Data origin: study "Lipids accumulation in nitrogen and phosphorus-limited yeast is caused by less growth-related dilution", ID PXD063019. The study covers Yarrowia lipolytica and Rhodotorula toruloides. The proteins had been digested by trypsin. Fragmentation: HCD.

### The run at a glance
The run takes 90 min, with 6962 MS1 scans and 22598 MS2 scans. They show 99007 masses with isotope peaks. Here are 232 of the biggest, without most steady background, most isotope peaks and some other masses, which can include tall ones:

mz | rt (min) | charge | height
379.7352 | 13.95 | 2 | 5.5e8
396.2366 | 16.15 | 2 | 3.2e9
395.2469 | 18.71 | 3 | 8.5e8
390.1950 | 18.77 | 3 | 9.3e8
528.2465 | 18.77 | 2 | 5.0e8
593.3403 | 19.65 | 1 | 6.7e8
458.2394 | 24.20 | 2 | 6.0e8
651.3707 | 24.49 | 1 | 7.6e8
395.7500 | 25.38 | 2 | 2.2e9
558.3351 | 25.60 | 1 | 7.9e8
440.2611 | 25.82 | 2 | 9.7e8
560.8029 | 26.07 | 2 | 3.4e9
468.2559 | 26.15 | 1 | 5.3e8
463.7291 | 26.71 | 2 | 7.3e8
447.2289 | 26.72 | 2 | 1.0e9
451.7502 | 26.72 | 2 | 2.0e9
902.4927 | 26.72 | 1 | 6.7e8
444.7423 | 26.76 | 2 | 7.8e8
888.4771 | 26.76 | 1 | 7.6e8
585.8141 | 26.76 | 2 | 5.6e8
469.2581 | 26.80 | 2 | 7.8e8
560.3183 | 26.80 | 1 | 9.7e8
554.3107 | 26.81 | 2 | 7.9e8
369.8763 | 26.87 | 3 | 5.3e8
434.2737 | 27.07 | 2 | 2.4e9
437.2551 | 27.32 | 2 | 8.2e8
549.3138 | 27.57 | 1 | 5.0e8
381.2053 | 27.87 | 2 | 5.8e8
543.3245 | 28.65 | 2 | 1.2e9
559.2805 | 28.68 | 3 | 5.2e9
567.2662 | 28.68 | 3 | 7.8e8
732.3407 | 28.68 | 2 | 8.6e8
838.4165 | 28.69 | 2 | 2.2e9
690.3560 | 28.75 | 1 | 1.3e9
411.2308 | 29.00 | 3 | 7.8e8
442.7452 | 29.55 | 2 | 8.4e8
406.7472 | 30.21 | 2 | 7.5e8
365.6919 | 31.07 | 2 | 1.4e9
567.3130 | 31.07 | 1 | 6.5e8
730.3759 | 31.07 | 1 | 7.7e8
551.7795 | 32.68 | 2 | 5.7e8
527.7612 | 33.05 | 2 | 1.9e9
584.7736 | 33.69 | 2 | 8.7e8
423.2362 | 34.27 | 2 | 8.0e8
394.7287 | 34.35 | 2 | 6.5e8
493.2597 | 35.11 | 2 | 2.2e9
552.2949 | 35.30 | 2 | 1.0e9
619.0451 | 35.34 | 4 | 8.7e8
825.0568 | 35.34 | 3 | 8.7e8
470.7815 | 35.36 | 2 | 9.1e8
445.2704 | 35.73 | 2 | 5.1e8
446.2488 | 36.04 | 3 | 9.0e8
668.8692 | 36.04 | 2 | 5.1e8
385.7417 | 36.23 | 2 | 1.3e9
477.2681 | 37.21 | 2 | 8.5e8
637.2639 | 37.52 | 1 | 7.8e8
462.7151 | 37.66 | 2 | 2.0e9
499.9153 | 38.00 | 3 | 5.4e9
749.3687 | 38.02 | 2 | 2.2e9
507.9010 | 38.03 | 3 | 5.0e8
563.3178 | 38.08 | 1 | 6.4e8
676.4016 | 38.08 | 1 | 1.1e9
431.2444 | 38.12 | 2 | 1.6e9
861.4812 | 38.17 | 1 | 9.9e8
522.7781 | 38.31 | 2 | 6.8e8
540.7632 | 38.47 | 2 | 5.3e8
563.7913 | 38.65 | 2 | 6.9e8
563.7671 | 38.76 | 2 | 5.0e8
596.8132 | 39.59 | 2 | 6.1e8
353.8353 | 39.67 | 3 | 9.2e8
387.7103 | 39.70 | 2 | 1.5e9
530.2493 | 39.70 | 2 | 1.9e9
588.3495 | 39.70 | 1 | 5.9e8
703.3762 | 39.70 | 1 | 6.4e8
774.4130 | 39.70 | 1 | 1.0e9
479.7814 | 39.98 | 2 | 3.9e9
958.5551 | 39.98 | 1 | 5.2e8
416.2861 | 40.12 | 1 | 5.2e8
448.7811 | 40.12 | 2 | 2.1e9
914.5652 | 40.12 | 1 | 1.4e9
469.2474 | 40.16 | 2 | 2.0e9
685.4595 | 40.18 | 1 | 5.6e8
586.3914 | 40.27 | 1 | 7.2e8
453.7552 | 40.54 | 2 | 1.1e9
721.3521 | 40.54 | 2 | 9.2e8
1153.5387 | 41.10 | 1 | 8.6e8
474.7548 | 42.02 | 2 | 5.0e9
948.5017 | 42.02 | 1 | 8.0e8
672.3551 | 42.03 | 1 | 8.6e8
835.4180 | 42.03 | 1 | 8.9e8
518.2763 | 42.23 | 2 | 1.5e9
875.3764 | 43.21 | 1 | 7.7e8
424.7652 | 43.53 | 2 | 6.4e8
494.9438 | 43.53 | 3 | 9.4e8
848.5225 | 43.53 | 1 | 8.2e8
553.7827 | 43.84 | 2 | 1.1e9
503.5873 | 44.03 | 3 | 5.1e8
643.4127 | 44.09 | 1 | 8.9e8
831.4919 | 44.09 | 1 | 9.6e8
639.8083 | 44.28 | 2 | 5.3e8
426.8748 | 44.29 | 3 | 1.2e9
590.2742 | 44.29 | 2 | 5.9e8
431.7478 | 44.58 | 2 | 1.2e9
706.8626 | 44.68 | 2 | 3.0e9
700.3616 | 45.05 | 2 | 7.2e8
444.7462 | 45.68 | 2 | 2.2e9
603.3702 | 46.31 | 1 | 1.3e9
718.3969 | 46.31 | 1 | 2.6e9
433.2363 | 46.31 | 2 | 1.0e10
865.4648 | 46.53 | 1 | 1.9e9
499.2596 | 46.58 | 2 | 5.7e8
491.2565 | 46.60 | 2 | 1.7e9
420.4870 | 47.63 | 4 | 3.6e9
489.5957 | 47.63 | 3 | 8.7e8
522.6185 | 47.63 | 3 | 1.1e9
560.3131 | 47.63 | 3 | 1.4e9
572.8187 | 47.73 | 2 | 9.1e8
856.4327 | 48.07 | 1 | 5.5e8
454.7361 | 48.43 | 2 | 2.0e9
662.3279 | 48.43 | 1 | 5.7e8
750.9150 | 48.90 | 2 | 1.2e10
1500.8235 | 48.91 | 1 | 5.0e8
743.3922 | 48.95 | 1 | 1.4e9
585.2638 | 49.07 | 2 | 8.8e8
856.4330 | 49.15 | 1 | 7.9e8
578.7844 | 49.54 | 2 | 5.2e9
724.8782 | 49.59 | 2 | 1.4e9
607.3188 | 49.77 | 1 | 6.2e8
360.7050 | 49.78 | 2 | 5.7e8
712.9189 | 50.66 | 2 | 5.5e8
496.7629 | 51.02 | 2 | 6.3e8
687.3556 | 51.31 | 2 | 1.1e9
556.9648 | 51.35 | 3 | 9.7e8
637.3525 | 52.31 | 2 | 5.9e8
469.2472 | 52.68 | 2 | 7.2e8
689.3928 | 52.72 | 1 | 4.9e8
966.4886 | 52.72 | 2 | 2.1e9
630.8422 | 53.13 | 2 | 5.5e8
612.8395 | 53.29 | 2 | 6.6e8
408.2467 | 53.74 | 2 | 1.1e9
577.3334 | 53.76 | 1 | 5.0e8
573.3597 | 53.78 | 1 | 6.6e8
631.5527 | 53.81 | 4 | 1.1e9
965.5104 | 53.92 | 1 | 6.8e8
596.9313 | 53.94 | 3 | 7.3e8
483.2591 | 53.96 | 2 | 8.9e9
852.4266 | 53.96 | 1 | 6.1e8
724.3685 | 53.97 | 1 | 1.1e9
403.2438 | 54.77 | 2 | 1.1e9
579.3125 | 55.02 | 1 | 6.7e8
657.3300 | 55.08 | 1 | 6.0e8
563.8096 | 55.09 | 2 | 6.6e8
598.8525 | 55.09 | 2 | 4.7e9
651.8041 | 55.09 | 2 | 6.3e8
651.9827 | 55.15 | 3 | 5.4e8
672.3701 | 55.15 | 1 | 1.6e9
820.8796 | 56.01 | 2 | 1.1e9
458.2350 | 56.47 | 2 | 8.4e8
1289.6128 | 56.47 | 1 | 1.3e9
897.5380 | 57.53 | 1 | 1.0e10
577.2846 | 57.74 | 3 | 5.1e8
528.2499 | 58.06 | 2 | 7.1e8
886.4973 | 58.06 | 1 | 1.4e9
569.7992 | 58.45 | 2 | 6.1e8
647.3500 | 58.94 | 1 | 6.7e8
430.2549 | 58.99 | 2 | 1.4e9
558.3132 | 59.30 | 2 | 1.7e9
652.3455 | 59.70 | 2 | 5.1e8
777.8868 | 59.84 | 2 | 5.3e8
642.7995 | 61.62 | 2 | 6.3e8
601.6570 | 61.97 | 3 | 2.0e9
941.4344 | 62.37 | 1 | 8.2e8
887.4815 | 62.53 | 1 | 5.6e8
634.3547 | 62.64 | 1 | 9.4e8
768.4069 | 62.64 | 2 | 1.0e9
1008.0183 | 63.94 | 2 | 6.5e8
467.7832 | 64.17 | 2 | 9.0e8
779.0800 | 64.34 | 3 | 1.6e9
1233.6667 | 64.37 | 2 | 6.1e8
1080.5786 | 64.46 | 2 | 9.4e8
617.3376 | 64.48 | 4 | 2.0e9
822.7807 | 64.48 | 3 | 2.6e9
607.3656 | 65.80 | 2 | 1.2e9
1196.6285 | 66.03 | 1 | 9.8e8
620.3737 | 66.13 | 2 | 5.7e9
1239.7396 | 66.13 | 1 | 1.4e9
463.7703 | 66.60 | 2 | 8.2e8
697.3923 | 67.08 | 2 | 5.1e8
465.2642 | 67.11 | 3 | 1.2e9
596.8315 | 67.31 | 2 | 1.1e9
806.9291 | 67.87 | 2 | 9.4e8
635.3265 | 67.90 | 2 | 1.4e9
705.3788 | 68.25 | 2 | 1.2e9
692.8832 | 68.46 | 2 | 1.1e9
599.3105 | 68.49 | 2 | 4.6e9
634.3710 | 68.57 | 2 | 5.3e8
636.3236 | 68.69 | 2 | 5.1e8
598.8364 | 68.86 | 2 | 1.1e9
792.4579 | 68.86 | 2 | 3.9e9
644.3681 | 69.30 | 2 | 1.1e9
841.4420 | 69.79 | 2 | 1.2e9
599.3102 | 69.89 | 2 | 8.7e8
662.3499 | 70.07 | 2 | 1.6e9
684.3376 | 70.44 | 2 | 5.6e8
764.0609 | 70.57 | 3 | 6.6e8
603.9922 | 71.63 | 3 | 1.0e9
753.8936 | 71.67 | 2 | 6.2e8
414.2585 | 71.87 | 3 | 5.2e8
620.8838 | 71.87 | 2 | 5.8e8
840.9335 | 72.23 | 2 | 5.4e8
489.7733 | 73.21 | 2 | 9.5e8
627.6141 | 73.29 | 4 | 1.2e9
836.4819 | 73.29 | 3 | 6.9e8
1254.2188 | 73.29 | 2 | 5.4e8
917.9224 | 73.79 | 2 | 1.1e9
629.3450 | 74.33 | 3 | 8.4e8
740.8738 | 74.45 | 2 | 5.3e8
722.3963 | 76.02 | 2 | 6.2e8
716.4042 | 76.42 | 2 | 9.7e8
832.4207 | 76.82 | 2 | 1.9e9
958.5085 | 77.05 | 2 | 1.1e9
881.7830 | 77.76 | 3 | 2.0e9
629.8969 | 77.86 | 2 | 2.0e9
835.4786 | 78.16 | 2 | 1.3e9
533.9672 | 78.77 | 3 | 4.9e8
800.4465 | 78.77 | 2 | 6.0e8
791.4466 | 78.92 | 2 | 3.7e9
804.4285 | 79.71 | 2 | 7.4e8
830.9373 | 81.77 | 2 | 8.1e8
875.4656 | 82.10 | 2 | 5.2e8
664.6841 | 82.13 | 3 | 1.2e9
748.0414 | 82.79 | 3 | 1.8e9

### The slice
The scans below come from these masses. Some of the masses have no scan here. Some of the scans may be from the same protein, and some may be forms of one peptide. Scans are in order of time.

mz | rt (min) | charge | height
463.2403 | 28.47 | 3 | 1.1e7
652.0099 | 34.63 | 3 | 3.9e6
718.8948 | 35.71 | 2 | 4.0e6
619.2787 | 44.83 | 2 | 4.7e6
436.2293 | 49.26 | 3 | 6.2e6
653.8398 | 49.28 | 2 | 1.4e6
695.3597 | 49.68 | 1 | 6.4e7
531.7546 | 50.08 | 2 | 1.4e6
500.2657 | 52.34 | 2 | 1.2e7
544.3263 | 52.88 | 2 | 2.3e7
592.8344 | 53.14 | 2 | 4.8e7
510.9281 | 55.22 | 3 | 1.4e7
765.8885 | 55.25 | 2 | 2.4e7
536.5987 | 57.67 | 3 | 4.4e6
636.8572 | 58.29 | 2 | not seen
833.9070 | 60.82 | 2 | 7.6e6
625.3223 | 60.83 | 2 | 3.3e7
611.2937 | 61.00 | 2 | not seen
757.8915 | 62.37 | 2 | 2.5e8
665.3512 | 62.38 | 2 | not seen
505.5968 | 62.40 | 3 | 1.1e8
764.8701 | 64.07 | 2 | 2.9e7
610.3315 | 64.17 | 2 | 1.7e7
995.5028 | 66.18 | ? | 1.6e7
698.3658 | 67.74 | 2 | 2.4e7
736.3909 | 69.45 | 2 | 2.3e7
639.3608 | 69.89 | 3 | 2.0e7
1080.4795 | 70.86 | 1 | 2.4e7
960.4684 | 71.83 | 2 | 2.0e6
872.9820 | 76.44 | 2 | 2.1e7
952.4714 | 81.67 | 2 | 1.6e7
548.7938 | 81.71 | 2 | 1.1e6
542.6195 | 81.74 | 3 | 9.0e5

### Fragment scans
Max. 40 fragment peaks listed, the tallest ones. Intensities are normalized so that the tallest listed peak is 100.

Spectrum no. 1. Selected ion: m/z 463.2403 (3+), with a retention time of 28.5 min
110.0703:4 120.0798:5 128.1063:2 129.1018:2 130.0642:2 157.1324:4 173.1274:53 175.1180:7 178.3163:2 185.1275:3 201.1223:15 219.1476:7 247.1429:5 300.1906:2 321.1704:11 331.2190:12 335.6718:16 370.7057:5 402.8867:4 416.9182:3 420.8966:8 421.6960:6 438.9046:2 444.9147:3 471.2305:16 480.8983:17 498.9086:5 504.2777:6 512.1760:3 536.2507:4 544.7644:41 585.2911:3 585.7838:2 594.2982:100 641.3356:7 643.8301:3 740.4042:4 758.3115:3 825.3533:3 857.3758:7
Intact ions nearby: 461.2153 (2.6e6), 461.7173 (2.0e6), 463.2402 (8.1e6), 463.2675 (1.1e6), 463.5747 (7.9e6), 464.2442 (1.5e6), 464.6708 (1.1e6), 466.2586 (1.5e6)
Identified fragments: y1 +R 175.1180; y2 +R 331.2190; y5^2 +SHD 335.6718; y7^2 +GD 421.6960; y8^2 +V 471.2305; y9^2 +F 544.7644; y10^2 +V 594.2982; y11^2 +V 643.8301; b2 +TV 201.1223; b3 +V 300.1906; y7-17 825.3533; y9-17^2 536.2507; y10-18^2 585.2911; y10-17^2 585.7838; a2 173.1274; VF-28 internal 219.1476; VF internal 247.1429; imm. H 110.0703; imm. F 120.0798
Interpretation: TVVFVGDSHDRR
Confidence: firm
Protein: Uncharacterized protein (FGENESH: predicted gene_14.197, A0A0K3CU84)

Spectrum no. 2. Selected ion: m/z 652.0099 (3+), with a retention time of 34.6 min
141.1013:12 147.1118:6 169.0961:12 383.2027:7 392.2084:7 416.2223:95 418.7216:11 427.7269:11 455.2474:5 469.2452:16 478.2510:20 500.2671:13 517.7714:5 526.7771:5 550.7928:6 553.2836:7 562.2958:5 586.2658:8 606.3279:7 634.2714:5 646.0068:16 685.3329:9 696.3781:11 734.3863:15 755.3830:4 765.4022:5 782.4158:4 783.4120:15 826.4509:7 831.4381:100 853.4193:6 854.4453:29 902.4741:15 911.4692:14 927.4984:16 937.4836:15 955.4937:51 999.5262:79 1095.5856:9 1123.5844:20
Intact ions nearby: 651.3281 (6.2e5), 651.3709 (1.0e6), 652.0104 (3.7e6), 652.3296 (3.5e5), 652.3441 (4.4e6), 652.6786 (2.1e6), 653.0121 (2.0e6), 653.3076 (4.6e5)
Identified fragments: y1 +K 147.1118; y6 606.3279; y8 +GA 734.3863; y9 +P 831.4381; y9^2 416.2223; y10 +A 902.4741; y11 +P 999.5262; y11^2 500.2671; y12^2 +T 550.7928; b7 696.3781; b8 +S 783.4120; b8^2 392.2084; b9 +A 854.4453; b9^2 427.7269; b10 +T 955.4937; b10^2 478.2510; b11^2 +P 526.7771; b12 +A 1123.5844; b12^2 562.2958; b8-18 765.4022; b8-18^2 383.2027; b9-18^2 418.7216; b10-18 937.4836; b10-18^2 469.2452; b11-18^2 517.7714; a9 826.4509; a10 927.4984; a12 1095.5856; p-18^3 646.0068; PA-28 internal 141.1013; PA internal 169.0961
Interpretation: VGRQPSASATPAPGASAMAVK
Confidence: good
Protein: non-specific serine/threonine protein kinase (FGENESH: predicted gene_7.315, A0A0K3CEC0)

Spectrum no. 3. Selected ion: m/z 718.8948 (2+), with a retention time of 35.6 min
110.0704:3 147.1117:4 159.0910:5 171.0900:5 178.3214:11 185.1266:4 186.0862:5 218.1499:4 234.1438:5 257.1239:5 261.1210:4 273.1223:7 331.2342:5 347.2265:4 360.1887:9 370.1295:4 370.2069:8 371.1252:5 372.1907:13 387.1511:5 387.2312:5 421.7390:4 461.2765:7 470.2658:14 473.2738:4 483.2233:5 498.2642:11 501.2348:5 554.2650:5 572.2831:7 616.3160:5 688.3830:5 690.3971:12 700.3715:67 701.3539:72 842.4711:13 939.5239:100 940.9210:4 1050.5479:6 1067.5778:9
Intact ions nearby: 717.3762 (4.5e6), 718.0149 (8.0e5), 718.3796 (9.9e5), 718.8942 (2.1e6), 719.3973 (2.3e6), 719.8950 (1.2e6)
Identified fragments: y8 842.4711; y8^2 421.7390; y9 +P 939.5239; y9^2 470.2658; y10 +Q 1067.5778; b2 +LA 185.1266; b4 +GQ 370.2069; b5 +Q 498.2642; y10-17 1050.5479; AGQ internal 257.1239
Interpretation: LAGQQPPPTISTAR
Confidence: good
Protein: Histone acetylation-related protein (Rt10032_c04g1937, A0A511KC03)

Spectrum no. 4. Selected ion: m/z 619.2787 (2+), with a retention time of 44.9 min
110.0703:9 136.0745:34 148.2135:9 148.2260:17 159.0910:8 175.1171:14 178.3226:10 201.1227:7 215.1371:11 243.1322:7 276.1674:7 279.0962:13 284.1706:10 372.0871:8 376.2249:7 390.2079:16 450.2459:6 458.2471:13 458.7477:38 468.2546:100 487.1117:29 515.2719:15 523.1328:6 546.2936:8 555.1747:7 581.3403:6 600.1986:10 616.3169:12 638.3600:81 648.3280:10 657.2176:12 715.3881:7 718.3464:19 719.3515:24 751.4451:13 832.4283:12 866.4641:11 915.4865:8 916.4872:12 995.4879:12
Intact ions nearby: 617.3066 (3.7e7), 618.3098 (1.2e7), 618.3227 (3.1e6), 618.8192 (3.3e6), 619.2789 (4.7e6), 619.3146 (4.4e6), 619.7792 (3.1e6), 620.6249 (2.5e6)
Identified fragments: y2 +HK 284.1706; y4 +PS 468.2546; y5 +L 581.3403; y6 +G 638.3600; y7 +I 751.4451; y7^2 376.2249; y8 +D 866.4641; y9^2 +Y 515.2719; b3 +GC(+47.98)Y 372.0871; b4 +D 487.1117; b5 +I 600.1986; b6 +G 657.2176; y4-18 450.2459; YD internal 279.0962; imm. H 110.0703; imm. Y 136.0745
Interpretation: GC(+47.98)YDIGLPSHK
Confidence: good
Protein: UDP-N-acetylglucosamine diphosphorylase (FGENESH: predicted gene_1.634, A0A0K3C7I8)

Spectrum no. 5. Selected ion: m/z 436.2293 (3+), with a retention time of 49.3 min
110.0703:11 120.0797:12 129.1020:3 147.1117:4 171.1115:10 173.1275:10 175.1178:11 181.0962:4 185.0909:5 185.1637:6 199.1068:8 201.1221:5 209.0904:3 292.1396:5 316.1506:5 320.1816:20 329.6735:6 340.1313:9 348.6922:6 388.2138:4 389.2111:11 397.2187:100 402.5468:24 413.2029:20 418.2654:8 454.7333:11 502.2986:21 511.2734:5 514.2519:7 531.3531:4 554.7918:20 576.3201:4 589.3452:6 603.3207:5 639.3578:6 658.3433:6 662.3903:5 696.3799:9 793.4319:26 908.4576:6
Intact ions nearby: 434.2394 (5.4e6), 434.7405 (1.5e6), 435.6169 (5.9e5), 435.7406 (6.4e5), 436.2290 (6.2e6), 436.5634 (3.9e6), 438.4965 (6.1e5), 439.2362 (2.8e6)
Identified fragments: y1 +R 175.1178; y3 +VD 389.2111; y4 +L 502.2986; y5 +H 639.3578; y5^2 320.1816; y6 +G 696.3799; y6^2 348.6922; y7 +P 793.4319; y7^2 397.2187; y8 +D 908.4576; y8^2 454.7333; y9^2 +L 511.2734; y10^2 +S 554.7918; y11^2 +P 603.3207; y11^3 402.5468; b2 +TP 199.1068; b5 +SLD 514.2519; y7-18^2 388.2138; b2-18 181.0962; a2 171.1115; SL-28 internal 173.1275; PS internal 185.0909; SL internal 201.1221; PGH internal 292.1396; SLD internal 316.1506; PSLD internal 413.2029; imm. H 110.0703
Interpretation: TPSLDPGHLVDR
Confidence: firm
Protein: Cell wall surface anchor family protein (FGENESH: predicted gene_14.66, A0A0K3CQ97)

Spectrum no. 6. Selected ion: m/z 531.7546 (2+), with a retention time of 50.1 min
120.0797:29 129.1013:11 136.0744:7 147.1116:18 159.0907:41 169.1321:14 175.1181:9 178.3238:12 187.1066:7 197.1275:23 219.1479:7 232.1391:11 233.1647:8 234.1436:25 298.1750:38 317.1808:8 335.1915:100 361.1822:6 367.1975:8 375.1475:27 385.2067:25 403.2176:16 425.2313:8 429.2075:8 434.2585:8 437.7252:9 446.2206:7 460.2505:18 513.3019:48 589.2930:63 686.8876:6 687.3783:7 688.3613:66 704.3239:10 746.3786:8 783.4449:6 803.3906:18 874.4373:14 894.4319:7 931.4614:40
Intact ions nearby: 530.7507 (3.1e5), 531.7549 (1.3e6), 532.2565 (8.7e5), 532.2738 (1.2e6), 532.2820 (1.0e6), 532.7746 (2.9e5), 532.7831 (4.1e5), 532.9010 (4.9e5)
Identified fragments: y1 +R 175.1181; y2 +G 232.1391; y3 +E 361.1822; y4 +V 460.2505; y5 +E 589.2930; y6 +V 688.3613; y7 +W 874.4373; y7^2 437.7252; y8 +G 931.4614; b3 +MGW 375.1475; y7-17^2 429.2075; imm. W 159.0907
Interpretation: MGWVEVEGR
Confidence: firm
Protein: Proteophosphoglycan ppg4 (AAT19DRAFT_13393, A0A2T0AEC9)

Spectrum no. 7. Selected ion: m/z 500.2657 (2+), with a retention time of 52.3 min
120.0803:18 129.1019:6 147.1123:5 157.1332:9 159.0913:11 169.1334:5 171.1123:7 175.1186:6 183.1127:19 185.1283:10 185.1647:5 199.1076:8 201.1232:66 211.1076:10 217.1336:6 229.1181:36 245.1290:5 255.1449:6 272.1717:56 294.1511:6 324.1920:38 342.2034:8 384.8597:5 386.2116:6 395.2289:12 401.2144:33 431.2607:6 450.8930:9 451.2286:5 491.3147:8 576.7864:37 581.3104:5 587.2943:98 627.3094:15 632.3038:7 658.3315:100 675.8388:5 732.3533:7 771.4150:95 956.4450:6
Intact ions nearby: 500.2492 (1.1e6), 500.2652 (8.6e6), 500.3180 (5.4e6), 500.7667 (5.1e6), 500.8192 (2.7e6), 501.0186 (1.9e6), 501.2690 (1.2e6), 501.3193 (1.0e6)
Identified fragments: y1 +R 175.1186; y2 +P 272.1717; y3 +E 401.2144; y4 +W 587.2943; y4^2 294.1511; y5 +A 658.3315; y6 +L 771.4150; y6^2 386.2116; b2 +EV 229.1181; b3 +L 342.2034; y2-17 255.1449; b2-18 211.1076; b3-18 324.1920; b4-18 395.2289; b5-18 581.3104; a2 201.1232; LA-28 internal 157.1332; LA internal 185.1283; imm. W 159.0913
Interpretation: EVLAWEPR
Confidence: firm
Protein: UDP-glucuronic acid decarboxylase 1 (FGENESH: predicted gene_7.293, A0A0K3CHF6)

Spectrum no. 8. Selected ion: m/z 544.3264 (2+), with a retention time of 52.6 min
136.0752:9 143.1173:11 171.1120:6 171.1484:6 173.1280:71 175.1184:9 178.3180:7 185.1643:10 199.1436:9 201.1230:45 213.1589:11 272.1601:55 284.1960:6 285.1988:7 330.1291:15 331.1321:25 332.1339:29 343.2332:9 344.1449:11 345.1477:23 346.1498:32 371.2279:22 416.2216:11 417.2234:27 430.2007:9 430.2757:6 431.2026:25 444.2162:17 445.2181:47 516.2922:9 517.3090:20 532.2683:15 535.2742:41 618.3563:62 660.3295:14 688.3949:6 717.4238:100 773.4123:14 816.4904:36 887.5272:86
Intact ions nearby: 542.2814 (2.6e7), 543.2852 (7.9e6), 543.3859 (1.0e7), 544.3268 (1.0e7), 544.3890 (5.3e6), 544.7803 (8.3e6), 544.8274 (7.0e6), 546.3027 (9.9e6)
Identified fragments: y1 +R 175.1184; y4 +AIA 430.2757; y5 +S 517.3090; y6 +T 618.3563; y7 +V 717.4238; y8 +V 816.4904; y9 +A 887.5272; b2 +SI 201.1230; b3 +A 272.1601; b4 +V 371.2279; a2 173.1280; a4 343.2332; AV-28 internal 143.1173; AV internal 171.1120; VV-28 internal 171.1484; VV internal 199.1436; IAV internal 284.1960
Interpretation: SIAVVTSAIAR
Confidence: firm
Protein: histidine kinase (FGENESH: predicted gene_12.203, A0A0K3CNB3)

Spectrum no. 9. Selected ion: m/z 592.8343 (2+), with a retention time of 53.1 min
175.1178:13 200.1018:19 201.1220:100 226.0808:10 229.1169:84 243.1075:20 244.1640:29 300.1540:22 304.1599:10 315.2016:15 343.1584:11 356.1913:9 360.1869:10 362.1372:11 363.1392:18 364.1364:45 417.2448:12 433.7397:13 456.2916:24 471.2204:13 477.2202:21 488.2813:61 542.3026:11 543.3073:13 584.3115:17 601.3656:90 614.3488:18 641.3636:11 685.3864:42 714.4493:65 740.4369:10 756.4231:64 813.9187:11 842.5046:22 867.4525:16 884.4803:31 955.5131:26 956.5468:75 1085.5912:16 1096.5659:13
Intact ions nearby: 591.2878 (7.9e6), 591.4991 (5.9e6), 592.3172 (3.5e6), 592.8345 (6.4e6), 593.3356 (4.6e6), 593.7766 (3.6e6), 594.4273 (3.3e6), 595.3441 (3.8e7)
Identified fragments: y1 +R 175.1178; y2 +E 304.1599; y3 +L 417.2448; y4 +A 488.2813; y5 +I 601.3656; y6 +L 714.4493; y7 +Q 842.5046; y8 +N 956.5468; y9 +E 1085.5912; y9^2 543.3073; b2 +VE 229.1169; b3 +N 343.1584; b4 +Q 471.2204; b5 +L 584.3115; a2 201.1220; NQ internal 243.1075; NQL internal 356.1913
Interpretation: VENQLIALER
Confidence: firm
Protein: Cell wall surface anchor family protein (FGENESH: predicted gene_14.66, A0A0K3CQ97)
Likely interfering peptide: DLAQAAAEVAPK, charge 2, m/z 592.32; its peaks: y2 244.1640; b3 300.1540; y3 315.2016; y6 614.3488; y7 685.3864; y8 756.4231; y9 884.4803; y10 955.5131

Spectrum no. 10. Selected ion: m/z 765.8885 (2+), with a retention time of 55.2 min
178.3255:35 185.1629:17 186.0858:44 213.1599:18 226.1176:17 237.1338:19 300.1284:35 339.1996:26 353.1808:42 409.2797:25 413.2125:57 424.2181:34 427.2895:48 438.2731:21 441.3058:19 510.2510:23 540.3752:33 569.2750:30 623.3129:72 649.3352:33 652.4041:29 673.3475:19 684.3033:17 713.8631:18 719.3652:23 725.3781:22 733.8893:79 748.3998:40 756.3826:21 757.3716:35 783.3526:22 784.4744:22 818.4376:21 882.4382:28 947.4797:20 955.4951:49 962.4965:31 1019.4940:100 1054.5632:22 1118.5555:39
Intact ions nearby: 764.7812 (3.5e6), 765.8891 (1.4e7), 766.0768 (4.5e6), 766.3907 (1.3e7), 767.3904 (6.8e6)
Identified fragments: y5 569.2750; y6 +D 684.3033; y8 +VV 882.4382; y9 +H 1019.4940; y9^2 510.2510; y10 +V 1118.5555; y12^2 +NL 673.3475; b2 +NA 186.0858; b3 +N 300.1284; b4 +L 413.2125; b6 +VH 649.3352; b7 +V 748.3998; b9 +VD 962.4965; y7-64 719.3652; y8-64 818.4376; y9-64 955.4951; y10-64 1054.5632; p-64^2 733.8893; p-17^2 757.3716; LV-28 internal 185.1629; LV internal 213.1599; VH internal 237.1338
Interpretation: NANLVHVVDFGM(+15.99)AK
Confidence: firm
Protein: non-specific serine/threonine protein kinase (FGENESH: predicted gene_7.315, A0A0K3CEC0)

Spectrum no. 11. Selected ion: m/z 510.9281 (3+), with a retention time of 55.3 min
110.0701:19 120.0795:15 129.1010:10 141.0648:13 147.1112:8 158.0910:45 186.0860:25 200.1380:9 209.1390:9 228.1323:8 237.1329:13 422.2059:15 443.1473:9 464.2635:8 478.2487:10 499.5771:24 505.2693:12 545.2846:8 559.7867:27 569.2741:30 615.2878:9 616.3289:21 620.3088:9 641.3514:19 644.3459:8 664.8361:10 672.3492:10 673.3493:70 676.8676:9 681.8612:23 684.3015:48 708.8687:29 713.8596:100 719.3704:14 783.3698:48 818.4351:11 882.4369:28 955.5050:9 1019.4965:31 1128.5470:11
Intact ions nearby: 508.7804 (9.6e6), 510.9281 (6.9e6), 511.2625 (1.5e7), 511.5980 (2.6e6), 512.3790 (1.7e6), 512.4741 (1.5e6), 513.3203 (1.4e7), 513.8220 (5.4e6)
The same neutral mass as scan 10, at another charge and at about the same time. Recurring here: that scan's b2, y5, y6, y8, y9 and y12^2.
Identified fragments: y1 +K 147.1112; y4 +GM(+15.99)A 422.2059; y5 +F 569.2741; y6 +D 684.3015; y7 +V 783.3698; y8 +V 882.4369; y9 +H 1019.4965; y10^2 +V 559.7867; y11^2 +L 616.3289; y12^2 +N 673.3493; y13^2 +A 708.8687; b2 +NA 186.0860; y1-18 129.1010; y2-18 200.1380; y7-64 719.3704; y8-64 818.4351; y12-64^2 641.3514; y12-17^2 664.8361; y13-64^2 676.8676; a2 158.0910; VH-28 internal 209.1390; NL internal 228.1323; VH internal 237.1329; NLVH internal 464.2635; imm. H 110.0701; imm. F 120.0795
Interpretation: NANLVHVVDFGM(+15.99)AK
Confidence: firm
Protein: non-specific serine/threonine protein kinase (FGENESH: predicted gene_7.315, A0A0K3CEC0)

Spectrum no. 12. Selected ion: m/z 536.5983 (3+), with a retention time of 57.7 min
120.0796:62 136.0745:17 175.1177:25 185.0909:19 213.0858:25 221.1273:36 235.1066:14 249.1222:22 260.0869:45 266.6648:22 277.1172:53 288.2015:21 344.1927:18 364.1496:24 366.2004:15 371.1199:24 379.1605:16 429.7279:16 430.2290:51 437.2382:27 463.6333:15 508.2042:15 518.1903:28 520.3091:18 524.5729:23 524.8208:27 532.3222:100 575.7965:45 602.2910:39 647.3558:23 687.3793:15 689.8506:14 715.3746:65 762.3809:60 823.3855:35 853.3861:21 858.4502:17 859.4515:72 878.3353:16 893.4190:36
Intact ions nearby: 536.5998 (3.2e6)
Identified fragments: y1 +R 175.1177; y2 +I 288.2015; y4 +PF 532.3222; y4^2 266.6648; y5 +D 647.3558; y6 +D 762.3809; y7 +M 893.4190; b5 602.2910; b6 +I 715.3746; a6 687.3793; imm. F 120.0796
Interpretation: TNRETIMDDPFIR
Confidence: firm
Protein: COP9 signalosome complex subunit 2 (FGENESH: predicted gene_1.75, A0A0K3C3R4)

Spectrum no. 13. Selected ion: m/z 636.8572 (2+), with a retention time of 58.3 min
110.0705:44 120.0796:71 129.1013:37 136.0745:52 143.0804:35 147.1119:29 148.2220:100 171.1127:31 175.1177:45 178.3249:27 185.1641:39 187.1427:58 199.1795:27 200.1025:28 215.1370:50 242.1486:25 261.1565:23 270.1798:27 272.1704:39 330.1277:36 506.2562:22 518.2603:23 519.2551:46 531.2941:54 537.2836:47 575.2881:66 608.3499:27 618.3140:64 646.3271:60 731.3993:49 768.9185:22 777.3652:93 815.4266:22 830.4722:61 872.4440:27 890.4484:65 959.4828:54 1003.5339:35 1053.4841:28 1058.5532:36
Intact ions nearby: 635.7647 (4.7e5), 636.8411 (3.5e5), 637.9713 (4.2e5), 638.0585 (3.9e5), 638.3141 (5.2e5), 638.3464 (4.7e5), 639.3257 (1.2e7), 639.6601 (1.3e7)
Identified fragments: y1 +R 175.1177; y5 518.2603; y6 +G 575.2881; y7 +A 646.3271; y8 +M 777.3652; y9 +L 890.4484; y10 +L 1003.5339; b2 +VA 171.1127; b3 +V 270.1798; y9-18 872.4440
Interpretation: VAVLLMAGGQGTR
Confidence: firm
Protein: UDP-N-acetylglucosamine diphosphorylase (FGENESH: predicted gene_1.634, A0A0K3C7I8)

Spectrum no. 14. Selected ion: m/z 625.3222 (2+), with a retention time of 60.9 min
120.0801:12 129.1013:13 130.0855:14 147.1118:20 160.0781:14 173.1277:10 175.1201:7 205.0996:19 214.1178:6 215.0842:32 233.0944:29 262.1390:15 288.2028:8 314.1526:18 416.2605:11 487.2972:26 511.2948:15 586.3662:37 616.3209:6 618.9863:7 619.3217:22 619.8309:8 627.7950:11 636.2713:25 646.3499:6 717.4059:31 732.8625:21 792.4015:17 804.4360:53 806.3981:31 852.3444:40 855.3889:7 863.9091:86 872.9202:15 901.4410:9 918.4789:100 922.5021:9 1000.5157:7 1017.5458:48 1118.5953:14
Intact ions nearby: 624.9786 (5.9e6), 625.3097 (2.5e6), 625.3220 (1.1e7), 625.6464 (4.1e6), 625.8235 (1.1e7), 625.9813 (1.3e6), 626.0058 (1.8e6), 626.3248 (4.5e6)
Identified fragments: y1 +R 175.1201; y2 +L 288.2028; y3 +Q 416.2605; y4 +A 487.2972; y5 +V 586.3662; y6 +M 717.4059; y7 +S 804.4360; y8 +N 918.4789; y9 +V 1017.5458; y10 +T 1118.5953; b2 +MT 233.0944; y9-17 1000.5157; b2-18 215.0842; b3-18 314.1526; a2 205.0996; p-18^2 616.3209; VN internal 214.1178
Interpretation: MTVNSMVAQLR
Confidence: firm
Protein: histidine kinase (FGENESH: predicted gene_12.203, A0A0K3CNB3)

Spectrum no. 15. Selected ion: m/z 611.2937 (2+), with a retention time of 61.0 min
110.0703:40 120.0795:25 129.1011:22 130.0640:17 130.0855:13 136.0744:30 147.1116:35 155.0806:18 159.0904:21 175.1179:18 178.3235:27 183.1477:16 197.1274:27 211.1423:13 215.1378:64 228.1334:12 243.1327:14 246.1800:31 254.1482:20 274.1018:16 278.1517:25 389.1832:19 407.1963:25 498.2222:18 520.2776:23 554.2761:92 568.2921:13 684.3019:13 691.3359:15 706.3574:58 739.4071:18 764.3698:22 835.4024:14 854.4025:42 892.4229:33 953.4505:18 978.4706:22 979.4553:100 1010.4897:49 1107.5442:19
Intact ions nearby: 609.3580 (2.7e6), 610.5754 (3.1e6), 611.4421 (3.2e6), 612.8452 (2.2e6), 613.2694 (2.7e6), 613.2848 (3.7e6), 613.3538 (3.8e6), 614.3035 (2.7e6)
Identified fragments: y1 +K 147.1116; y2 +M 278.1517; y3 +E 407.1963; y4 +I 520.2776; y5 +W 706.3574; y6 +E 835.4024; y7 +G 892.4229; y8 +S 979.4553; b2 +EL 243.1327; y1-18 129.1011; y1-17 130.0855; y3-18 389.1832; b5-18 498.2222; b6-18 684.3019; a2 215.1378; SGE internal 274.1018; imm. W 159.0904
Interpretation: ELSGEWIEMK
Confidence: firm
Protein: Alpha/Beta hydrolase fold (FGENESH: predicted gene_17.27, A0A0K3CQP9)

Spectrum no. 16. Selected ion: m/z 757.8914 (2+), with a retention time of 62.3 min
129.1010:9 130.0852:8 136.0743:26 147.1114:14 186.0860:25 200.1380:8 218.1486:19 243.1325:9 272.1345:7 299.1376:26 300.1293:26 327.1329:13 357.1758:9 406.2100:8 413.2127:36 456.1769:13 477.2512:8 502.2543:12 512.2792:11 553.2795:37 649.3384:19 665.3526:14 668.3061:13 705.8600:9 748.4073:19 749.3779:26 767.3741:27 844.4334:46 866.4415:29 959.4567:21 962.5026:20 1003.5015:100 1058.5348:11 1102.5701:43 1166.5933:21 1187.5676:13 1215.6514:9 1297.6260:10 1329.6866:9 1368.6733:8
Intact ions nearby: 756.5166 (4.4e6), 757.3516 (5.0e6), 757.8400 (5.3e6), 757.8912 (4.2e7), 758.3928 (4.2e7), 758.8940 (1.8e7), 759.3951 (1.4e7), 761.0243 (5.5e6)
Relative to scan 10, the neutral mass is about 15.99 Da lighter. Recurring here: scan 10's b2, b3, b4, b6, b7 and b9. Shifted by that mass, divided by the ion's charge: scan 10's y5 to 553.2795, y6 to 668.3061, y8 to 866.4415, y9 to 1003.5015, y9^2 to 502.2543.
Identified fragments: y1 +K 147.1114; y2 +A 218.1486; y4 +GM 406.2100; y5 +F 553.2795; y6 +D 668.3061; y7 +V 767.3741; y8 +V 866.4415; y9 +H 1003.5015; y9^2 502.2543; y10 +V 1102.5701; y11 +L 1215.6514; y12 +N 1329.6866; y12^2 665.3526; b2 +NA 186.0860; b3 +N 300.1293; b4 +L 413.2127; b5 +V 512.2792; b6 +H 649.3384; b7 +V 748.4073; b9 +VD 962.5026; b11 +FG 1166.5933; b12 +M 1297.6260; b13 +A 1368.6733; y1-18 129.1010; y1-17 130.0852; y2-18 200.1380; a3 272.1345; p-17^2 749.3779
Interpretation: NANLVHVVDFGMAK
Confidence: firm
Protein: non-specific serine/threonine protein kinase (FGENESH: predicted gene_7.315, A0A0K3CEC0)

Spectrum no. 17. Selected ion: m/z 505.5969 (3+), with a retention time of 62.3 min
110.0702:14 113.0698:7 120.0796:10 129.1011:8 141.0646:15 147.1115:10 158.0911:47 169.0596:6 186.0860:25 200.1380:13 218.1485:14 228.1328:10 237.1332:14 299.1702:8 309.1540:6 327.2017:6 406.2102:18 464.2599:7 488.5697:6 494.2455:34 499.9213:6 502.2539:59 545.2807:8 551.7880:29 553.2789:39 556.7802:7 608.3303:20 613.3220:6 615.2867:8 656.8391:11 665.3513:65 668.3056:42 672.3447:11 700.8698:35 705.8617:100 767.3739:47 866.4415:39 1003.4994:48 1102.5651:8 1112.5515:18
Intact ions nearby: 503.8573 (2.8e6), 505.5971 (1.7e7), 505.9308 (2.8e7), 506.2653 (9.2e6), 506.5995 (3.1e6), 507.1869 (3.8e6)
The same neutral mass as scan 16, in a different charge state and at about the same time. Shared peaks include scan 16's y5, y6, y7, y8, y9, y9^2, y10 and y12^2.
Identified fragments: y1 +K 147.1115; y2 +A 218.1485; y4 +GM 406.2102; y5 +F 553.2789; y6 +D 668.3056; y7 +V 767.3739; y8 +V 866.4415; y9 +H 1003.4994; y9^2 502.2539; y10 +V 1102.5651; y10^2 551.7880; y11^2 +L 608.3303; y12^2 +N 665.3513; y13^2 +A 700.8698; b2 +NA 186.0860; y1-18 129.1011; y2-18 200.1380; y12-17^2 656.8391; b2-17 169.0596; a2 158.0911; p-17^3 499.9213; NL internal 228.1328; VH internal 237.1332; ANL internal 299.1702; NLV internal 327.2017; NLVH internal 464.2599; imm. H 110.0702; imm. F 120.0796
Interpretation: NANLVHVVDFGMAK
Confidence: firm
Protein: non-specific serine/threonine protein kinase (FGENESH: predicted gene_7.315, A0A0K3CEC0)

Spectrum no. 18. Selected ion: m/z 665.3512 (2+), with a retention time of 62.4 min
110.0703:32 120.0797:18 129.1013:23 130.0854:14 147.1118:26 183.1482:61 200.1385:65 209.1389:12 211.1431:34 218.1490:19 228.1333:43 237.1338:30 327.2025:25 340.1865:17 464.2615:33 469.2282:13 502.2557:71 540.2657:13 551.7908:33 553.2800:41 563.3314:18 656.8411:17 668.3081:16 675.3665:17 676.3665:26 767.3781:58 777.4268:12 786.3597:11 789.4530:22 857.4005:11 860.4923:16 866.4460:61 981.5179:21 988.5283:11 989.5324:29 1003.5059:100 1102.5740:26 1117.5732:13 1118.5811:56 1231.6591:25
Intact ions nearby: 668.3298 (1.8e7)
Relative to scan 16, this peptide measures about 185.08 Da lighter. Shared peaks include that scan's y2, y5, y6, y7, y8, y9, y9^2 and y10. Moved by the same mass: scan 16's b4 to 228.1333 (b2 here), b5 to 327.2025 (b3 here), b6 to 464.2615 (b4 here), b7 to 563.3314 (b5 here), b9 to 777.4268 (b7 here).
Identified fragments: y1 +K 147.1118; y2 +A 218.1490; y5 +FGM 553.2800; y6 +D 668.3081; y7 +V 767.3781; y8 +V 866.4460; y9 +H 1003.5059; y9^2 502.2557; y10 +V 1102.5740; y10^2 551.7908; b2 +NL 228.1333; b3 +V 327.2025; b4 +H 464.2615; b5 +V 563.3314; b7 +VD 777.4268; b9 +FG 981.5179; y1-18 129.1013; y1-17 130.0854; a2 200.1385; p-17^2 656.8411; VH-28 internal 209.1389; VH internal 237.1338; imm. H 110.0703; imm. F 120.0797
Interpretation: NLVHVVDFGMAK
Confidence: firm
Protein: non-specific serine/threonine protein kinase (FGENESH: predicted gene_7.315, A0A0K3CEC0)

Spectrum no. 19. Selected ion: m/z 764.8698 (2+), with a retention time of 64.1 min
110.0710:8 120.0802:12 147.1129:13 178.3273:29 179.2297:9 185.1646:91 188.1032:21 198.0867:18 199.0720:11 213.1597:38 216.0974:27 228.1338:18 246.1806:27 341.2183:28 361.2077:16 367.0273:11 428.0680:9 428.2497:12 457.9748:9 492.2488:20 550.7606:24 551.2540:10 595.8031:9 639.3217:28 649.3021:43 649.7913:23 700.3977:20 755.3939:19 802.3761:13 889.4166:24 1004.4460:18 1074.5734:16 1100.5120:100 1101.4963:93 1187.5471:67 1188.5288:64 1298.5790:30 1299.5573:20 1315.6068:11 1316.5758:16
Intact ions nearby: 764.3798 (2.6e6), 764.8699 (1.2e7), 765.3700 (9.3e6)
Identified fragments: y7 1101.4963; y7^2 551.2540; y8 +S 1188.5288; b2 +QV 228.1338; b3 +L 341.2183; b4 +S 428.2497
Interpretation: QVLSC(+125.05)RNC(+125.05)TVR
Confidence: speculative
Protein: BY PROTMAP: gi|342319478|gb|EGU11426.1| Proteophosphoglycan ppg4 [Rhodotorula glutinis ATCC 204091] (FGENESH: predicted gene_13.109, A0A0K3CN67), if the peptide is right

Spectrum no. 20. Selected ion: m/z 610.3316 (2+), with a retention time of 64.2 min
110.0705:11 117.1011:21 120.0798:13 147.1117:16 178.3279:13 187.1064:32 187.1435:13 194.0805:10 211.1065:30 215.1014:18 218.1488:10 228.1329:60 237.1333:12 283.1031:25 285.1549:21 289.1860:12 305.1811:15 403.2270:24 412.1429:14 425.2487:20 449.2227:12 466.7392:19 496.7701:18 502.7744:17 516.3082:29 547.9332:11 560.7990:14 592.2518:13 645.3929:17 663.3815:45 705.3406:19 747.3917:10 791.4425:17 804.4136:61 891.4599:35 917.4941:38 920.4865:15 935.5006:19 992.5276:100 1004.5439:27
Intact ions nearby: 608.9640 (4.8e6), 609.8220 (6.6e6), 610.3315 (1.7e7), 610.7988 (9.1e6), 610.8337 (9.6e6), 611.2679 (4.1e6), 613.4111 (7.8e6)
Identified fragments: y4 425.2487; y8 935.5006; y9 +G 992.5276; y9^2 496.7701; y10^2 +Q 560.7990; b2 +VQ 228.1329; b3 +G 285.1549; b8^2 466.7392; b2-17 211.1065; PWQVHV internal 747.3917; imm. H 110.0705
Interpretation: VQGPWQVHVIG
Confidence: firm
Protein: Phosphatidylserine decarboxylase proenzyme 1, mitochondrial (PSD1, A0A061BR56)

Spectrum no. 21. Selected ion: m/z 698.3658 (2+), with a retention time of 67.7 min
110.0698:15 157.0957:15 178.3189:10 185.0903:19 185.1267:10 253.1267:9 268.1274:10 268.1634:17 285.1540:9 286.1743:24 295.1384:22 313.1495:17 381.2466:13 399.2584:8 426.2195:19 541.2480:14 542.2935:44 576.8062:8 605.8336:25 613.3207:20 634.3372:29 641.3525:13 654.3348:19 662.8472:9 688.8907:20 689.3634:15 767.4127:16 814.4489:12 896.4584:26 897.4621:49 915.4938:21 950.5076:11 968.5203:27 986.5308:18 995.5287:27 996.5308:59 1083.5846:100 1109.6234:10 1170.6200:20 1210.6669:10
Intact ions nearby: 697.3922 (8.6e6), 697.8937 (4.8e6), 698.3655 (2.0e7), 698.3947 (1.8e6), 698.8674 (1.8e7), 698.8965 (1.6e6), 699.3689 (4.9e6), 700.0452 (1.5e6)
Identified fragments: y2 +HP 253.1267; y7 814.4489; y8 +T 915.4938; y9 +A 986.5308; y10 +P 1083.5846; y10^2 542.2935; y11 +S 1170.6200; y12^2 +P 634.3372; y13^2 +G 662.8472; b4 313.1495; y9-18 968.5203; y11-18^2 576.8062; b4-18 295.1384; a4 285.1540; p-18^2 689.3634; PS-28 internal 157.0957; PS internal 185.0903; imm. H 110.0698
Interpretation: AGPSPATSIFLTHP
Confidence: firm
Protein: histidine kinase (FGENESH: predicted gene_12.203, A0A0K3CNB3)
Likely interfering peptide: LATIVEIIDHNR, charge 2, m/z 697.39; its peaks: b2 185.1267; b3 286.1743; b4 399.2584; y3 426.2195; y4 541.2480; y5 654.3348; y6 767.4127; y7 896.4584; y8 995.5287

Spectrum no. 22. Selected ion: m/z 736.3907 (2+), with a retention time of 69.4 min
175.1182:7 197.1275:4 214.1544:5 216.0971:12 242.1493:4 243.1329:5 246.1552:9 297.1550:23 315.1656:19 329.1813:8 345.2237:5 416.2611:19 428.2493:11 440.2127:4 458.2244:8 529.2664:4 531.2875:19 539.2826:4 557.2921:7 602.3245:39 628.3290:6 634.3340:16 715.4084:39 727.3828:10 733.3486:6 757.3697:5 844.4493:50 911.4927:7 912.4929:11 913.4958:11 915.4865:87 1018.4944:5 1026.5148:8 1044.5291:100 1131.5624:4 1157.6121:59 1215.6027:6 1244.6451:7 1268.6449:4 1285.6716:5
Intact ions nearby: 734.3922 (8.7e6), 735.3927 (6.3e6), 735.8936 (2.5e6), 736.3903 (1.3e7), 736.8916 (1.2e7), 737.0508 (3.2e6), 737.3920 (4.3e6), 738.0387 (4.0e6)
Identified fragments: y1 +R 175.1182; y2 +A 246.1552; y3 +V 345.2237; y4 +A 416.2611; y5 +D 531.2875; y6 +A 602.3245; y7 +L 715.4084; y8 +E 844.4493; y9 +A 915.4865; y10 +E 1044.5291; y11 +L 1157.6121; y12 +Q 1285.6716; b3 +VSQ 315.1656; b4 +L 428.2493; b5 +E 557.2921; b6 +A 628.3290; b7 +E 757.3697; y10-18 1026.5148; y12-17 1268.6449; y12-18^2 634.3340; b3-18 297.1550; b5-18 539.2826; p-18^2 727.3828; QL-28 internal 214.1544; SQ internal 216.0971; QL internal 242.1493; LE internal 243.1329; SQL internal 329.1813; SQLE internal 458.2244
Interpretation: VSQLEAELADAVAR
Confidence: firm
Protein: Cell wall surface anchor family protein (FGENESH: predicted gene_14.66, A0A0K3CQ97)

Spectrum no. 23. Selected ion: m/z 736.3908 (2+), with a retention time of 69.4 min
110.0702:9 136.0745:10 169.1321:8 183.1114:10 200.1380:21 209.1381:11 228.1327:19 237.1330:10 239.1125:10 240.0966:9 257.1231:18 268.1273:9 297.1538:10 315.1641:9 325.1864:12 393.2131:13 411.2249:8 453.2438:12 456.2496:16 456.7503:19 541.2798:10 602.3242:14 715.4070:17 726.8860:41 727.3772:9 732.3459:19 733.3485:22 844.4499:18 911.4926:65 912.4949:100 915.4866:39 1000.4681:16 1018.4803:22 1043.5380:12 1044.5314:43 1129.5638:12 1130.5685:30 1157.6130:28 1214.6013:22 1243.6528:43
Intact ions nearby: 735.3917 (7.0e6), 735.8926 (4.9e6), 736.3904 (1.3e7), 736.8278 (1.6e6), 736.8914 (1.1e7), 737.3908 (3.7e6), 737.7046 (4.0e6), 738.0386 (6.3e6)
The same precursor as scan 22 and at about the same time. Recurring here: scan 22's b3, y6, y7, y8, y9, y10 and y11.
Identified fragments: y6 602.3242; y7 +L 715.4070; y8 +E 844.4499; y9 +A 915.4866; y10 +E 1044.5314; y11 +L 1157.6130; b3 +VSQ 315.1641; b3-18 297.1538; b4-17 411.2249; p-18^2 727.3772
Interpretation: VSQLEAELADAVAR
Confidence: good
Protein: Cell wall surface anchor family protein (FGENESH: predicted gene_14.66, A0A0K3CQ97)

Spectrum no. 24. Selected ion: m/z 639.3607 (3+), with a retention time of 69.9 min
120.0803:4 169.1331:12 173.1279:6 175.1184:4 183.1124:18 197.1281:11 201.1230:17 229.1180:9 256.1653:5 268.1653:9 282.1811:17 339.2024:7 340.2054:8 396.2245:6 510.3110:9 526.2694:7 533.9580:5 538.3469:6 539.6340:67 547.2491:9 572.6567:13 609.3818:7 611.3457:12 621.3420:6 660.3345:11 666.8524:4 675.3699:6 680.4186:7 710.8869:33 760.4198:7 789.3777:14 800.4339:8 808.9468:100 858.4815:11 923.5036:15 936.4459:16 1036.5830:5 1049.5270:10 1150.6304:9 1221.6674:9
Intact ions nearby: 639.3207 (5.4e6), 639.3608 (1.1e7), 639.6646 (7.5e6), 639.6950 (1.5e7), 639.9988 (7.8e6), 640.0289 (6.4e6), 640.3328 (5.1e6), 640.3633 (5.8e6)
Identified fragments: y1 +R 175.1184; y4 +HLL 538.3469; y5 +A 609.3818; y6 +A 680.4186; y8 +NE 923.5036; y9 +I 1036.5830; y10 +N 1150.6304; y11 +A 1221.6674; y12^2 +Q 675.3699; y13^2 +A 710.8869; y14^2 +V 760.4198; y15^2 +P 808.9468; y15^3 539.6340; y16^2 +V 858.4815; y16^3 572.6567; b2 +VT 201.1230; y7-18^2 396.2245; y12-17^2 666.8524; y15-17^2 800.4339; b2-18 183.1124; b3-18 282.1811; a2 173.1279; VP-28 internal 169.1331; VP internal 197.1281; PVA internal 268.1653
Interpretation: VTVPVAQANINEAAHLLR
Confidence: firm
Protein: Alpha/Beta hydrolase fold (FGENESH: predicted gene_17.27, A0A0K3CQP9)

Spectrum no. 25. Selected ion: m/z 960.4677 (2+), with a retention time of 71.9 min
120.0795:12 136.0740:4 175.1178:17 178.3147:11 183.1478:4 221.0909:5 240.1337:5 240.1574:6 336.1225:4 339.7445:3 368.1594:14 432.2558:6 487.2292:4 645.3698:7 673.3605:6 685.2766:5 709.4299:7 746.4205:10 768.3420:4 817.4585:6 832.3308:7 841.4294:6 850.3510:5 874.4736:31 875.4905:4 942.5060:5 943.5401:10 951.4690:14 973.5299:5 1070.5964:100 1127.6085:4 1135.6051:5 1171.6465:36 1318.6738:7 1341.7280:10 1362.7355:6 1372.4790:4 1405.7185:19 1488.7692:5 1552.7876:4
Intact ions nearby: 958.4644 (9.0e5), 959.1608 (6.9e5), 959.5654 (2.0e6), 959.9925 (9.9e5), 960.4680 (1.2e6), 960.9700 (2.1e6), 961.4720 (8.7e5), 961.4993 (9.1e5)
Identified fragments: y1 +R 175.1178; y4 +GSI 432.2558; y6 +NV 645.3698; y7 +T 746.4205; y8 +A 817.4585; y9 +G 874.4736; y10 +V 973.5299; y11 +P 1070.5964; y12 +T 1171.6465; y13 +M(+15.99) 1318.6738; y14 +S 1405.7185; y15 +F 1552.7876; b2 +YG 221.0909; b3 +F 368.1594; b7 850.3510; y16-18^2 841.4294; b7-18 832.3308; p-18^2 951.4690; SM(+15.99)T internal 336.1225; imm. F 120.0795; imm. Y 136.0740
Interpretation: YGFFSM(+15.99)TPVGATNVGSIR
Confidence: firm
Protein: Phosphatidylserine decarboxylase proenzyme 1, mitochondrial (PSD1, A0A061BR56)

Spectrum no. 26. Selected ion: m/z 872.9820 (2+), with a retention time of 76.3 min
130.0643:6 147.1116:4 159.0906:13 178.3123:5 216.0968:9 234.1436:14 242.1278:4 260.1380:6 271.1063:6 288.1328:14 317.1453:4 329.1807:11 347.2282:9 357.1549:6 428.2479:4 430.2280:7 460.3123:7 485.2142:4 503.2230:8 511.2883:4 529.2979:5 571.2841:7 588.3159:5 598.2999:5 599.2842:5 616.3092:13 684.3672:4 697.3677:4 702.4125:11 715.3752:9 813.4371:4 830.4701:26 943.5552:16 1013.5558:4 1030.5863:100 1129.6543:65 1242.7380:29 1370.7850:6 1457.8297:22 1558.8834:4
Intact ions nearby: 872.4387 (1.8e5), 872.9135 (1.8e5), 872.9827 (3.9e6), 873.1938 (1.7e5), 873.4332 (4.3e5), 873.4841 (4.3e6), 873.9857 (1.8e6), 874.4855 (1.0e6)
Identified fragments: y1 +K 147.1116; y2 +S 234.1436; y3 +L 347.2282; y4 +L 460.3123; y6 +NQ 702.4125; y7 +Q 830.4701; y8 +I 943.5552; y9 +S 1030.5863; y10 +V 1129.6543; y11 +L 1242.7380; y12 +Q 1370.7850; y13 +S 1457.8297; y14 +T 1558.8834; b2 +WT 288.1328; b4 +SQ 503.2230; b5 +L 616.3092; b6 +V 715.3752; y7-17 813.4371; y9-17 1013.5558; b3-18 357.1549; b4-18 485.2142; b5-18 598.2999; b5-17 599.2842; b6-18 697.3677; a2 260.1380; a5 588.3159; SQ internal 216.0968; TSQ internal 317.1453; SQL internal 329.1807; SQLV internal 428.2479; TSQL internal 430.2280; imm. W 159.0906
Interpretation: WTSQLVSIQNQLLSK
Confidence: firm
Protein: COP9 signalosome complex subunit 2 (FGENESH: predicted gene_1.75, A0A0K3C3R4)

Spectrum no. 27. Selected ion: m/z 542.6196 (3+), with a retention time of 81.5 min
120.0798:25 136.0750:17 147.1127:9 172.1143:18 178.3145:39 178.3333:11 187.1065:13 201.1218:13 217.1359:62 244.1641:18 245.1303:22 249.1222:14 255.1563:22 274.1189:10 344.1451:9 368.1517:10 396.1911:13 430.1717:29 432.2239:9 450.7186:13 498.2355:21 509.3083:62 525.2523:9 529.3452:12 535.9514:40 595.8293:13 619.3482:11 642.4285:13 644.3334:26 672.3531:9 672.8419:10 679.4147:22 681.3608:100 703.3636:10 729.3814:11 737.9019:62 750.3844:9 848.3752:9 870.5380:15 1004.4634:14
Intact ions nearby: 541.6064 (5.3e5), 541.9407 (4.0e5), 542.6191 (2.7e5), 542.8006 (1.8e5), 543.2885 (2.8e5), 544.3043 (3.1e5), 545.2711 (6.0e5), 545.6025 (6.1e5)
Identified fragments: none
Interpretation: unknown

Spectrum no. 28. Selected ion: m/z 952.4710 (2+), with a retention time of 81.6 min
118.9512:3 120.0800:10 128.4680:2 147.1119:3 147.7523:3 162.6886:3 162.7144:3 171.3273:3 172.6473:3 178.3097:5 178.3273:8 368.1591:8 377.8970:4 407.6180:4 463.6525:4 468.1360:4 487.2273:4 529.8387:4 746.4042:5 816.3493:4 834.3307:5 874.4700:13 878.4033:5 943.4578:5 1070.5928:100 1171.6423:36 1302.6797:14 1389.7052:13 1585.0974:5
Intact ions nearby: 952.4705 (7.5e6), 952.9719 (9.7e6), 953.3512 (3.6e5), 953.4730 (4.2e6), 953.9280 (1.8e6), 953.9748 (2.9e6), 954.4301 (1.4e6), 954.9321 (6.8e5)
Compared with scan 25, this peptide measures about 15.99 Da lighter. Recurring here: that scan's b3, y9, y11 and y12. Moved by the same mass: scan 25's y13 to 1302.6797, y14 to 1389.7052.
Identified fragments: y9 874.4700; y11 +PV 1070.5928; y12 +T 1171.6423; y13 +M 1302.6797; y14 +S 1389.7052; b3 +YGF 368.1591; p-18^2 943.4578; imm. F 120.0800
Interpretation: YGFFSMTPVGATNVGSIR
Confidence: good
Protein: Phosphatidylserine decarboxylase proenzyme 1, mitochondrial (PSD1, A0A061BR56)

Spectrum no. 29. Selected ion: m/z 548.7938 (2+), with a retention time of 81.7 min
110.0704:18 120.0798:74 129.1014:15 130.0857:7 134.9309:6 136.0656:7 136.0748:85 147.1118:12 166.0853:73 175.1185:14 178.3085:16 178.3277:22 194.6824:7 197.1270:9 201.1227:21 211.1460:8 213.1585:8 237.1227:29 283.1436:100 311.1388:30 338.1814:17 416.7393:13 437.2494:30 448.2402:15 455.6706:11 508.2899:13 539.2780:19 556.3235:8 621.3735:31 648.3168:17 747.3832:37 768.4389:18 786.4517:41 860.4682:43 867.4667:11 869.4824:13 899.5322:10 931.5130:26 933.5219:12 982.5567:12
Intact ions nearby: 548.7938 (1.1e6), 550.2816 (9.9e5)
Identified fragments: y1 +F 166.0853; y2 +A 237.1227; y7 786.4517; y8 +F 933.5219; b2 +YF 311.1388; b5 +ISH 648.3168; b6 +V 747.3832; b7 +L 860.4682; b8 +A 931.5130; y7-18 768.4389; a2 283.1436; IS internal 201.1227; VL internal 213.1585; ISH internal 338.1814; ISHV internal 437.2494; imm. H 110.0704; imm. F 120.0798; imm. Y 136.0748
Interpretation: YFISHVLAF
Confidence: firm
Protein: BY PROTMAP: gi|472584730|gb|EMS22316.1| ribonucleoside-diphosphate reductase subunit M2 [Rhodosporidium toruloides NP11] gi|647399163|emb|CDR43674.1| RHTO0S08e04280g1_1 [Rhodosporidium toruloides] (FGENESH: predicted gene_5.431, A0A0K3CET0)

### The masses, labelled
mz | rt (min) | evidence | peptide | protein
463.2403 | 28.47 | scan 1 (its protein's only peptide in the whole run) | TVVFVGDSHDRR | Uncharacterized protein (A0A0K3CU84) (rests on one peptide)
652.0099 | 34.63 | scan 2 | VGRQPSASATPAPGASAMAVK | non-specific serine/threonine protein kinase (A0A0K3CEC0)
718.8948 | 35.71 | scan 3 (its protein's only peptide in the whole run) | LAGQQPPPTISTAR | Histone acetylation-related protein (A0A511KC03) (rests on one peptide)
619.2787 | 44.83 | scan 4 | GC(+47.98)YDIGLPSHK | UDP-N-acetylglucosamine diphosphorylase (A0A0K3C7I8)
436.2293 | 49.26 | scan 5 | TPSLDPGHLVDR | Cell wall surface anchor family protein (A0A0K3CQ97)
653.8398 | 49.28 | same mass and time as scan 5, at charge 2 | TPSLDPGHLVDR | Cell wall surface anchor family protein (A0A0K3CQ97)
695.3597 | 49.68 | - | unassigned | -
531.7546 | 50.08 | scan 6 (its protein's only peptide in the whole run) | MGWVEVEGR | Proteophosphoglycan ppg4 (A0A2T0AEC9) (rests on one peptide)
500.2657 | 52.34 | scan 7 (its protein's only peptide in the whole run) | EVLAWEPR | UDP-glucuronic acid decarboxylase 1 (A0A0K3CHF6) (rests on one peptide)
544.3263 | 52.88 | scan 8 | SIAVVTSAIAR | histidine kinase (A0A0K3CNB3)
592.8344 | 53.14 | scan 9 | VENQLIALER | Cell wall surface anchor family protein (A0A0K3CQ97)
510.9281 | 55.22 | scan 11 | NANLVHVVDFGM(+15.99)AK | non-specific serine/threonine protein kinase (A0A0K3CEC0)
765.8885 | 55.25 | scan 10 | NANLVHVVDFGM(+15.99)AK | non-specific serine/threonine protein kinase (A0A0K3CEC0)
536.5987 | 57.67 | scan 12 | TNRETIMDDPFIR | COP9 signalosome complex subunit 2 (A0A0K3C3R4)
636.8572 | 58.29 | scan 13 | VAVLLMAGGQGTR | UDP-N-acetylglucosamine diphosphorylase (A0A0K3C7I8)
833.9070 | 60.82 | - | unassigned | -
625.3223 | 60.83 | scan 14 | MTVNSMVAQLR | histidine kinase (A0A0K3CNB3)
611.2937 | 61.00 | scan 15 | ELSGEWIEMK | Alpha/Beta hydrolase fold (A0A0K3CQP9)
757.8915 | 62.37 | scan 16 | NANLVHVVDFGMAK | non-specific serine/threonine protein kinase (A0A0K3CEC0)
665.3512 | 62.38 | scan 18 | NLVHVVDFGMAK | non-specific serine/threonine protein kinase (A0A0K3CEC0)
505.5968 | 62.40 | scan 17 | NANLVHVVDFGMAK | non-specific serine/threonine protein kinase (A0A0K3CEC0)
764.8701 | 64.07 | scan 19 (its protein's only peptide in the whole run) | QVLSC(+125.05)RNC(+125.05)TVR (only a guess) | BY PROTMAP: gi|342319478|gb|EGU11426.1| Proteophosphoglycan ppg4 [Rhodotorula glutinis ATCC 204091] (A0A0K3CN67), if the peptide is right (rests on one peptide)
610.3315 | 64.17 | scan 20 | VQGPWQVHVIG | PSD1
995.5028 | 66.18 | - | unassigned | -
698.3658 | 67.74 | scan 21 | AGPSPATSIFLTHP | histidine kinase (A0A0K3CNB3)
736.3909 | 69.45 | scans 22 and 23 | VSQLEAELADAVAR | Cell wall surface anchor family protein (A0A0K3CQ97)
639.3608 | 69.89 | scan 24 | VTVPVAQANINEAAHLLR | Alpha/Beta hydrolase fold (A0A0K3CQP9)
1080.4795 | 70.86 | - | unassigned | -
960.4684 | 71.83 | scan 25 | YGFFSM(+15.99)TPVGATNVGSIR | PSD1
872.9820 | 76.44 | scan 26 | WTSQLVSIQNQLLSK | COP9 signalosome complex subunit 2 (A0A0K3C3R4)
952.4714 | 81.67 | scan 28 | YGFFSMTPVGATNVGSIR | PSD1
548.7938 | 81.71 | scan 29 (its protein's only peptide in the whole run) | YFISHVLAF | BY PROTMAP: gi|472584730|gb|EMS22316.1| ribonucleoside-diphosphate reductase subunit M2 [Rhodosporidium toruloides NP11] gi|647399163|emb|CDR43674.1| RHTO0S08e04280g1_1 [Rhodosporidium toruloides] (A0A0K3CET0) (rests on one peptide)
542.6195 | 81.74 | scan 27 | unassigned | -

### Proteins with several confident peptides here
- Scans 2, 10, 11, 16, 17 and 18: 3 peptides of non-specific serine/threonine protein kinase (FGENESH: predicted gene_7.315, A0A0K3CEC0). These scans cover residues 159-172 and 389-409 of its 514 residues.
- Scans 4 and 13: 2 peptides of UDP-N-acetylglucosamine diphosphorylase (FGENESH: predicted gene_1.634, A0A0K3C7I8). These scans cover residues 107-119 and 127-137 of its 494 residues.
- Scans 5, 9, 22 and 23: 3 peptides of Cell wall surface anchor family protein (FGENESH: predicted gene_14.66, A0A0K3CQ97). These scans cover residues 313-322, 746-759 and 1040-1051 of its 1981 residues.
- Scans 8, 14 and 21: 3 peptides of histidine kinase (FGENESH: predicted gene_12.203, A0A0K3CNB3). These scans cover residues 249-259, 482-492 and 1288-1301 of its 1301 residues.
- Scans 12 and 26: 2 peptides of COP9 signalosome complex subunit 2 (FGENESH: predicted gene_1.75, A0A0K3C3R4). These scans cover residues 336-348 and 432-446 of its 480 residues.
- Scans 15 and 24: 2 peptides of Alpha/Beta hydrolase fold (FGENESH: predicted gene_17.27, A0A0K3CQP9). These scans cover residues 84-101 and 126-135 of its 732 residues.
- Scans 20, 25 and 28: 2 peptides of Phosphatidylserine decarboxylase proenzyme 1, mitochondrial (PSD1, A0A061BR56). These scans cover residues 183-193 and 464-481 of its 565 residues.